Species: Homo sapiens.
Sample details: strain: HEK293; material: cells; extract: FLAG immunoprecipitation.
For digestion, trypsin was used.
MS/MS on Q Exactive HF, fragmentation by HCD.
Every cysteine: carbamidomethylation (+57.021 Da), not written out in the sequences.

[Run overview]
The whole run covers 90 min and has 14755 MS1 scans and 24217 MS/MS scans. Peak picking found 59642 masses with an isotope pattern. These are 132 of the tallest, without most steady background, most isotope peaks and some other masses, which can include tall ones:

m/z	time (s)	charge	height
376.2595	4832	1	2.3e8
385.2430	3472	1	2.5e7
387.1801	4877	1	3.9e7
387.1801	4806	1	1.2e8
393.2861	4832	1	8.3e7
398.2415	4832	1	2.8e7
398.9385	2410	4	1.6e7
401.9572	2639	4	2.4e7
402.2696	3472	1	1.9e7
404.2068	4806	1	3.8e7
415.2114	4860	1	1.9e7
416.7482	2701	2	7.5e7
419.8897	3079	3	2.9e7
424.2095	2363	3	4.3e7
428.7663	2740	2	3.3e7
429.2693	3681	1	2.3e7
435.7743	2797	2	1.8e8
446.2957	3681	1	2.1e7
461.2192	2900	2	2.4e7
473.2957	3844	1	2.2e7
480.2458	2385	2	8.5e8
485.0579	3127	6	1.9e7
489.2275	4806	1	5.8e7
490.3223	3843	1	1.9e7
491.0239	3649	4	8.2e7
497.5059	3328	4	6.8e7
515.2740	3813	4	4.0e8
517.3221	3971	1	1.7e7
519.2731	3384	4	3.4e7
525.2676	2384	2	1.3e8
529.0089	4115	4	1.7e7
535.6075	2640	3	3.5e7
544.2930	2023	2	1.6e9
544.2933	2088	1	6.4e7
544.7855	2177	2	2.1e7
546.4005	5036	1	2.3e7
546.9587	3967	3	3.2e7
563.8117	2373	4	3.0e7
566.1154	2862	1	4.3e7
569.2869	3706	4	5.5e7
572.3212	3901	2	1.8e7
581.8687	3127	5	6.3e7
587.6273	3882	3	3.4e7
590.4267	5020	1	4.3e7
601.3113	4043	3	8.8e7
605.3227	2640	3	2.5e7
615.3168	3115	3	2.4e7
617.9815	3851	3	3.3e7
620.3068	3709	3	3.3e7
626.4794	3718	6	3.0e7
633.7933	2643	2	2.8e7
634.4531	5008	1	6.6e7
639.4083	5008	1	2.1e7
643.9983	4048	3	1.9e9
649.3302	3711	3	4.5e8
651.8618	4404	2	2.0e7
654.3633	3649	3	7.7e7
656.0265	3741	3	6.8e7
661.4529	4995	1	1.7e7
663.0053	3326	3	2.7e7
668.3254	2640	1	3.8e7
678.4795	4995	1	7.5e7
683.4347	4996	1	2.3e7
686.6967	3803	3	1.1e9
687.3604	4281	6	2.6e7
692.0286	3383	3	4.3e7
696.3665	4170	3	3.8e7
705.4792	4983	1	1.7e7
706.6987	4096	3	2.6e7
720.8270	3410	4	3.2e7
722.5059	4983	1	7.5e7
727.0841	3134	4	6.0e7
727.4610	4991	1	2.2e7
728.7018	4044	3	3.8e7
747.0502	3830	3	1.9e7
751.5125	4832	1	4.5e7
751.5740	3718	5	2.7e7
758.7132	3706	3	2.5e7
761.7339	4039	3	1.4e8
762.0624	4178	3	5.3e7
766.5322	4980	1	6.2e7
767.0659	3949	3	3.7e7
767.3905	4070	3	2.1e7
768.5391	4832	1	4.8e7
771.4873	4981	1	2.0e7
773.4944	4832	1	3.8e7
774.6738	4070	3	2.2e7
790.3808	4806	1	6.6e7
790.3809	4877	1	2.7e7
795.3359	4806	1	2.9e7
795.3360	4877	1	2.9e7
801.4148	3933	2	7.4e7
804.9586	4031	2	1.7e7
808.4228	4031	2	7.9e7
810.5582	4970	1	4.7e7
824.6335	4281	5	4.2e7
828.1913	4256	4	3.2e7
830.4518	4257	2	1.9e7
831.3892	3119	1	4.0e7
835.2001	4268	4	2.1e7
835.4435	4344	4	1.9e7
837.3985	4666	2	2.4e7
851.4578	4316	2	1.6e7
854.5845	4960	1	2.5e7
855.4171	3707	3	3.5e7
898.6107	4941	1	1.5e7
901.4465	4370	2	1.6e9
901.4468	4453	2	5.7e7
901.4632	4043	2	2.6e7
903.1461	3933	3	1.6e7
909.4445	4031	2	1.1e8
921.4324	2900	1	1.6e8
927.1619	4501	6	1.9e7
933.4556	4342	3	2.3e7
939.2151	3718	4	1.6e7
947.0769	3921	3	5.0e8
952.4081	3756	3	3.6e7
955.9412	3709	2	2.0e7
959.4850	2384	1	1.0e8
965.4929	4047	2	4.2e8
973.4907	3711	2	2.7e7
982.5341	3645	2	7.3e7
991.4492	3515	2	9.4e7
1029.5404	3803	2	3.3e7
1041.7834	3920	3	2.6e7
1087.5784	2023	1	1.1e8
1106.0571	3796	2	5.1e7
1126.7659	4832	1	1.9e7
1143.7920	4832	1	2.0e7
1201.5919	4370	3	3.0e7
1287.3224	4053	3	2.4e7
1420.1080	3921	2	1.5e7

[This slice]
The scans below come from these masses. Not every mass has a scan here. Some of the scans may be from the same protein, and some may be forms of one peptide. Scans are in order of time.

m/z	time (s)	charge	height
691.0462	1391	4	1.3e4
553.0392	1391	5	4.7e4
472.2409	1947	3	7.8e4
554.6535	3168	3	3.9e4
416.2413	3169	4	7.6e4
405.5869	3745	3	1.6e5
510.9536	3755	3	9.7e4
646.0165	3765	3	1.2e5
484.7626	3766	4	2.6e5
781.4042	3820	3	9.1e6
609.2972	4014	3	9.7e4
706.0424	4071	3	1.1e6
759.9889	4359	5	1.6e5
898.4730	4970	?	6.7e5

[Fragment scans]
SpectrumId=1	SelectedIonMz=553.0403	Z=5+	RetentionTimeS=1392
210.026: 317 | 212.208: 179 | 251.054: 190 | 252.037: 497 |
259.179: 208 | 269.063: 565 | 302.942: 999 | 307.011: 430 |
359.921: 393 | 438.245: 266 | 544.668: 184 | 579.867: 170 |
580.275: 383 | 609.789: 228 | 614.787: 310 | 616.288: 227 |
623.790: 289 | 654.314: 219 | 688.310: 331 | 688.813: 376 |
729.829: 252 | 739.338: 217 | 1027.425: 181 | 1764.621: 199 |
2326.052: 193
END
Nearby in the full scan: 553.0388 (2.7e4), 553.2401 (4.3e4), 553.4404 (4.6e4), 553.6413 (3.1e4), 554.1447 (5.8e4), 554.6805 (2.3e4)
Possible peptides:
#1 RGHRHQEEESETEEDEEDTPGHK (prob. 90%)
From: Filaggrin-2 (FLG2, Q5D862), a common contaminant
Labelled peaks:
| m/z | ion |
|---|---|
| 438.245 | y(4) |
| 654.314 | y(6) |
| 1027.425 | y(9) |
| 580.275 | b(9)(2+) |
| 623.790 | b(10)(2+) |
| 688.310 | b(11)(2+) |
| 614.787 | b(10)-18(2+) |
| 729.829 | b(12)-18(2+) |
| 688.813 | b(11)(2+) isotope |

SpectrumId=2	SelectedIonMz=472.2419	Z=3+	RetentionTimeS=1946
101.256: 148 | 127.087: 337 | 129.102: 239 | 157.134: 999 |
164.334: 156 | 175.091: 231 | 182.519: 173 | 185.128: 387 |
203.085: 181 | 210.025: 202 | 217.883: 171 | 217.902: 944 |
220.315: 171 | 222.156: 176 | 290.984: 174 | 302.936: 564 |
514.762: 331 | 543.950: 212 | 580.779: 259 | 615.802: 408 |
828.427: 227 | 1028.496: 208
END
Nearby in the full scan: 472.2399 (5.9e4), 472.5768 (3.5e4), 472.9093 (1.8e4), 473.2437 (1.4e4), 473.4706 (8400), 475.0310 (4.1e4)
Possible peptides:
#1 ALAMAESTEKHAR (prob. 90%)
From: E3 ubiquitin-protein ligase HUWE1 (HUWE1, Q7Z6Z7)
Labelled peaks:
| m/z | ion |
|---|---|
| 828.427 | y(7) |
| 1028.496 | y(9) |
| 514.762 | y(9)(2+) |
| 615.802 | y(11)(2+) |
| 185.128 | b(2) |
| 157.134 | a(2) |

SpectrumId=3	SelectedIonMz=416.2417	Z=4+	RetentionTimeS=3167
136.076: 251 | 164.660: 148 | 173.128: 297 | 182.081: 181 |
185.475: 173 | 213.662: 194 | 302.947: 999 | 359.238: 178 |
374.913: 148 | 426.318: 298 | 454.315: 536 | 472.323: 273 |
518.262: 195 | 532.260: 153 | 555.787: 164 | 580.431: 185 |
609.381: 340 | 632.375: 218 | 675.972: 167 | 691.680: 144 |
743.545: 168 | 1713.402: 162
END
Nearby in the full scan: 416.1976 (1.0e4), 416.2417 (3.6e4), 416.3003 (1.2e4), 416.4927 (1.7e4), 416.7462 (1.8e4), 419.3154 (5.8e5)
Possible peptides:
#1 ARLLVGNDDVHIIAR (prob. 90%)
From: E3 ubiquitin-protein ligase HUWE1 (HUWE1, Q7Z6Z7)
Labelled peaks:
| m/z | ion |
|---|---|
| 359.238 | y(3) |
| 472.323 | y(4) |
| 609.381 | y(5) |
| 454.315 | b(4) |
| 518.262 | y(9)-17(2+) |
| 426.318 | a(4) |

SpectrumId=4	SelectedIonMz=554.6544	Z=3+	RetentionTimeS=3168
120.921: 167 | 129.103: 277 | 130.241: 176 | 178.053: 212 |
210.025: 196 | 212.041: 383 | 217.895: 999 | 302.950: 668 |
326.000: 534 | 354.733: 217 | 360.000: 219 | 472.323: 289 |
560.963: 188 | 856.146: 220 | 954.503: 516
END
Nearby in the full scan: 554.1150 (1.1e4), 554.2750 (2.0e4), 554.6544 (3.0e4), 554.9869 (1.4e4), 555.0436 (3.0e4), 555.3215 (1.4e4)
Possible peptides:
#1 ARLLVGNDDVHIIAR (prob. 60%)
#2 another sequence or form (prob. 40%)
From: E3 ubiquitin-protein ligase HUWE1 (HUWE1, Q7Z6Z7), if the peptide is right
Labelled peaks:
| m/z | ion |
|---|---|
| 472.323 | y(4) |
| 354.733 | y(6)(2+) |
| 954.503 | b(9) |

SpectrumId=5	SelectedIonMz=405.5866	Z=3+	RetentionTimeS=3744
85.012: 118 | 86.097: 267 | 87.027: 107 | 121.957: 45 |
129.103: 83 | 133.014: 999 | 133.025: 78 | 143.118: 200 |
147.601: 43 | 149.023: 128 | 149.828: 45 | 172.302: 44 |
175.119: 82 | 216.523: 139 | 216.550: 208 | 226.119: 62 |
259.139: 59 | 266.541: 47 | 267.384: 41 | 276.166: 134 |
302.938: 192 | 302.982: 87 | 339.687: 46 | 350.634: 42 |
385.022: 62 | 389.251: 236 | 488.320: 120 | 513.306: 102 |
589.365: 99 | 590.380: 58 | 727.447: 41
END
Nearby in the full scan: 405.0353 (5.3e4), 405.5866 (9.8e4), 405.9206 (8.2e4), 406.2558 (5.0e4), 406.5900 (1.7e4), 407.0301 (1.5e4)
Possible peptides:
#1 GLDKVITVLTR (prob. 99%)
From: Maternal embryonic leucine zipper kinase (MELK, Q14680)
Labelled peaks:
| m/z | ion |
|---|---|
| 175.119 | y(1) |
| 276.166 | y(2) |
| 389.251 | y(3) |
| 488.320 | y(4) |
| 589.365 | y(5) |
| 513.306 | b(5) |
| 727.447 | b(7) |
| 259.139 | y(2)-17 |
| 143.118 | a(2) |
| 86.097 | imm. L/I |

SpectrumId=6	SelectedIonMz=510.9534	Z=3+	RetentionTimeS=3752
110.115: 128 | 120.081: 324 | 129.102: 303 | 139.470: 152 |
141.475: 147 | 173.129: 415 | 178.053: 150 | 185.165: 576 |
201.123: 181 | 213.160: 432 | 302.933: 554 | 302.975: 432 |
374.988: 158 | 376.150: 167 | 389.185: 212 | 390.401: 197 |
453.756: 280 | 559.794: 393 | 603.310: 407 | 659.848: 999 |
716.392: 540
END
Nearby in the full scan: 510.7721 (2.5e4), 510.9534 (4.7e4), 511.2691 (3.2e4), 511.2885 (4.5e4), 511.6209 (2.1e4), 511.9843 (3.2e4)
Possible peptides:
#1 VLLSPDYLPAMRR (prob. 90%)
From: E3 ubiquitin-protein ligase HUWE1 (HUWE1, Q7Z6Z7)
Labelled peaks:
| m/z | ion |
|---|---|
| 453.756 | y(7)(2+) |
| 559.794 | y(9)(2+) |
| 603.310 | y(10)(2+) |
| 659.848 | y(11)(2+) |
| 716.392 | y(12)(2+) |
| 213.160 | b(2) |
| 185.165 | a(2) |
| 173.129 | internal-LS-28 |
| 201.123 | internal-LS |
| 376.150 | internal-PDY |

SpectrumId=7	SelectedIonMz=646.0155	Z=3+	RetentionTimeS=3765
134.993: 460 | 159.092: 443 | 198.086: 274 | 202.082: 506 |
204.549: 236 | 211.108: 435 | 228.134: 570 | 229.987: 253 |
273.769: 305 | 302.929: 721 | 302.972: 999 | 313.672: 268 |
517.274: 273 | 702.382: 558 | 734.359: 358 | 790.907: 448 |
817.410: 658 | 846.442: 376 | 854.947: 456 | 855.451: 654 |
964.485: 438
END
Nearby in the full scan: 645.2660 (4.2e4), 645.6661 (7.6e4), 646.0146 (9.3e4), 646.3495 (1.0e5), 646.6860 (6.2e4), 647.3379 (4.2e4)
Possible peptides:
#1 VQKLLQDFFN(+0.98)GRDLNK (prob. 90%)
From: Heat shock 70 kDa protein 1A (HSPA1A, P0DMV8)
Labelled peaks:
| m/z | ion |
|---|---|
| 702.382 | y(6) |
| 817.410 | y(7) |
| 964.485 | y(8) |
| 734.359 | y(12)(2+) |
| 790.907 | y(13)(2+) |
| 854.947 | y(14)(2+) |
| 228.134 | b(2) |
| 846.442 | y(14)-17(2+) |
| 211.108 | b(2)-17 |
| 855.451 | y(14)(2+) isotope |

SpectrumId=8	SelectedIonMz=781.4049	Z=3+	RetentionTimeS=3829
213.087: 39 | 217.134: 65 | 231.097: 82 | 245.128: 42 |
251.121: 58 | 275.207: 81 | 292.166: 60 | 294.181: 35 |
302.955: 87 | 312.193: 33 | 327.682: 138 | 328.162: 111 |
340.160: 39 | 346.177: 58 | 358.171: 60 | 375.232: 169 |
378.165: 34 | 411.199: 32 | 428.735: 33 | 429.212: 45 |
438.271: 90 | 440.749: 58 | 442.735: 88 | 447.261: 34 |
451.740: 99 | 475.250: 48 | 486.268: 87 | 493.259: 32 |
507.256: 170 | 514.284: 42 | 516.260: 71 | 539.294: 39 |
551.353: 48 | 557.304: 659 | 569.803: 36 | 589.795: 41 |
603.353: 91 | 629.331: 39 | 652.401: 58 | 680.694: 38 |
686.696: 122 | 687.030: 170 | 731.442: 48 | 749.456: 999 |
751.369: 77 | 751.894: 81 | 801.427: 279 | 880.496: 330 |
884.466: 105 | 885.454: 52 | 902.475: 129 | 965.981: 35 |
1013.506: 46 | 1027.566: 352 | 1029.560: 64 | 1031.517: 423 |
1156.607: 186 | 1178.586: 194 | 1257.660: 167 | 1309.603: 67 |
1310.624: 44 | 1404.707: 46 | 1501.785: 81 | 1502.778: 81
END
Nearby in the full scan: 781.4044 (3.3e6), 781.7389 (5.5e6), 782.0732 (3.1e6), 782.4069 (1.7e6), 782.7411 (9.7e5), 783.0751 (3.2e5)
Possible peptides:
#1 TPFLLAWDSVEEIVHDTITR (prob. 60%)
#2 another sequence or form (prob. 40%)
From: EF-hand calcium-binding domain-containing protein 6 (EFCAB6, Q5THR3), if the peptide is right
Labelled peaks:
| m/z | ion |
|---|---|
| 346.177 | b(3) |
| 1031.517 | b(9) |
| 1501.785 | b(13) |
| 328.162 | b(3)-18 |
| 1013.506 | b(9)-18 |
| 1502.778 | b(13) isotope |

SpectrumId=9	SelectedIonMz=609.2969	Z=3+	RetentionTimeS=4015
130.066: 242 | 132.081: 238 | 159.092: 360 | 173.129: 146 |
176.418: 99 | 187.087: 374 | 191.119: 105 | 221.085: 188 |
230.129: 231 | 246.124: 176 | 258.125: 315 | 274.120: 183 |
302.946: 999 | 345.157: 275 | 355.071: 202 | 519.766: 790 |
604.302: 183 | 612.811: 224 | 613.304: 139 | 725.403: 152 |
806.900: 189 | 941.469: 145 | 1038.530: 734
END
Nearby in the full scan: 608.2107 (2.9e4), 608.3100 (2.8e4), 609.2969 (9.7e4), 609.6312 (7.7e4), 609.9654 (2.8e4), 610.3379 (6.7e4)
Possible peptides:
#1 AWSWAWPTN(+0.98)HTGALAR (prob. 85%)
#2 another sequence or form (prob. 15%)
From: Neurexophilin-4 (NXPH4, O95158)
Labelled peaks:
| m/z | ion |
|---|---|
| 725.403 | y(7) |
| 941.469 | y(9) |
| 1038.530 | y(10) |
| 519.766 | y(10)(2+) |
| 612.811 | y(11)(2+) |
| 258.125 | b(2) |
| 345.157 | b(3) |
| 604.302 | y(11)-17(2+) |
| 230.129 | a(2) |
| 246.124 | internal-WS-28 |
| 274.120 | internal-WS |
| 159.092 | imm. W |

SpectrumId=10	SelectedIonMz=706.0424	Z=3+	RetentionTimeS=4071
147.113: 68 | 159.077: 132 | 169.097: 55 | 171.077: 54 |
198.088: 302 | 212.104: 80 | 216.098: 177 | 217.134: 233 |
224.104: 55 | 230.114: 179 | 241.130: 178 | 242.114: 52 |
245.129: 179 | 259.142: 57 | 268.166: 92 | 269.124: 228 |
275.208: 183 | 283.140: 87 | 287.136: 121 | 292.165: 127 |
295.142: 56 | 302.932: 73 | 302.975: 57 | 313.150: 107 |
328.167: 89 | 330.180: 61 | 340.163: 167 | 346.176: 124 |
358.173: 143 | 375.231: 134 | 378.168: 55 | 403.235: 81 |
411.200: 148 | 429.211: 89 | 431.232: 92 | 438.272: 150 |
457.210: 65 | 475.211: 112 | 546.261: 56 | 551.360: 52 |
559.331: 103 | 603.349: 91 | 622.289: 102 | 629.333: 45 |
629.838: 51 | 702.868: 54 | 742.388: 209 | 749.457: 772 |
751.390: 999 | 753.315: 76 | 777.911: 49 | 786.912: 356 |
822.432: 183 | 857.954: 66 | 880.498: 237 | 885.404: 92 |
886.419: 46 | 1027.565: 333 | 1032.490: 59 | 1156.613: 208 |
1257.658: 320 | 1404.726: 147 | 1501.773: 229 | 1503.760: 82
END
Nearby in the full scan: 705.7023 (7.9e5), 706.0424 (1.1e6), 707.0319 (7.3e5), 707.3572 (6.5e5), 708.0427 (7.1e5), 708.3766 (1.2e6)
Possible peptides:
#1 MRPTTVENVKRIDGVSEGK (prob. 20%)
#2 IPVNSTGTDKLMTGVISPER at M+1 (prob. 15%)
#3 another sequence or form (prob. 65%)
More than one peptide fits the precursor and some of the fragments.
Labelled peaks (first sequence):
| m/z | ion |
|---|---|
| 147.113 | y(1) |
| 1156.613 | b(10) |
| 857.954 | y(16)-17(2+) |

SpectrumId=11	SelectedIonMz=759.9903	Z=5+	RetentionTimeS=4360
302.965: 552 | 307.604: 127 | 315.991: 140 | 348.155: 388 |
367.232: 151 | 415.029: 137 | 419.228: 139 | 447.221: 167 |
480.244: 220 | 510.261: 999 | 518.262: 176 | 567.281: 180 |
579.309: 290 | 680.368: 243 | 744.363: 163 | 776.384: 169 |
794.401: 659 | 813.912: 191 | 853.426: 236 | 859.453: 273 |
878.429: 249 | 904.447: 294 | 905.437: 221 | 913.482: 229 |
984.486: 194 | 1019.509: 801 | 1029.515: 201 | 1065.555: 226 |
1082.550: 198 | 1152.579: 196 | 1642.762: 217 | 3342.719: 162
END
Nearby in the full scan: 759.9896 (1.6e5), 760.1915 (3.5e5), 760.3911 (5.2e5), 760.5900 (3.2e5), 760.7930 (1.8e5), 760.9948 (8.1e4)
Possible peptides:
#1 TTPSYVAFTDTERLIGDAAKNQVALNPQNTVFDAK (prob. 60%)
#2 another sequence or form (prob. 40%)
From: Heat shock 70 kDa protein 1A (HSPA1A, P0DMV8), if the peptide is right
Labelled peaks:
| m/z | ion |
|---|---|
| 480.244 | y(4) |
| 579.309 | y(5) |
| 680.368 | y(6) |
| 794.401 | y(7) |
| 1019.509 | y(9) |
| 510.261 | y(9)(2+) |
| 567.281 | y(10)(2+) |
| 776.384 | y(7)-18 |
| 904.447 | y(8)-18 |
| 905.437 | y(8)-17 |
| 348.155 | internal-PSY |
| 419.228 | internal-VAFT |
| 447.221 | internal-PSYV |
| 518.262 | internal-PSYVA |

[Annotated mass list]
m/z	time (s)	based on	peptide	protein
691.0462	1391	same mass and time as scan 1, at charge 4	RGHRHQEEESETEEDEEDTPGHK	FLG2, a contaminant
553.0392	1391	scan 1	RGHRHQEEESETEEDEEDTPGHK	FLG2, a contaminant
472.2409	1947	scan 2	ALAMAESTEKHAR	HUWE1
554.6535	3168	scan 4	ARLLVGNDDVHIIAR (uncertain)	HUWE1, if the peptide is right
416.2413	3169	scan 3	ARLLVGNDDVHIIAR	HUWE1
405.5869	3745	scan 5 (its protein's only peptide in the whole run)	GLDKVITVLTR	MELK (rests on one peptide)
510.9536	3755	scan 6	VLLSPDYLPAMRR	HUWE1
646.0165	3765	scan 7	VQKLLQDFFN(+0.98)GRDLNK	HSPA1A
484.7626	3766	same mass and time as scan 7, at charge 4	VQKLLQDFFN(+0.98)GRDLNK	HSPA1A
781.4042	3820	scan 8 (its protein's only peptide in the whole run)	TPFLLAWDSVEEIVHDTITR (uncertain)	EFCAB6, if the peptide is right (rests on one peptide)
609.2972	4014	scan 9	AWSWAWPTN(+0.98)HTGALAR	NXPH4
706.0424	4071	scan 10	MRPTTVENVKRIDGVSEGK (only a guess)	-
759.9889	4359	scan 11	TTPSYVAFTDTERLIGDAAKNQVALNPQNTVFDAK (uncertain)	HSPA1A, if the peptide is right
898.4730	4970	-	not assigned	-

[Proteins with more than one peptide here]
- Scans 2, 3 and 6: 3 peptides of E3 ubiquitin-protein ligase HUWE1 (HUWE1, Q7Z6Z7). These scans cover residues 633-645, 2163-2175 and 2604-2618 of its 4374 residues. Scan 4 may belong here too.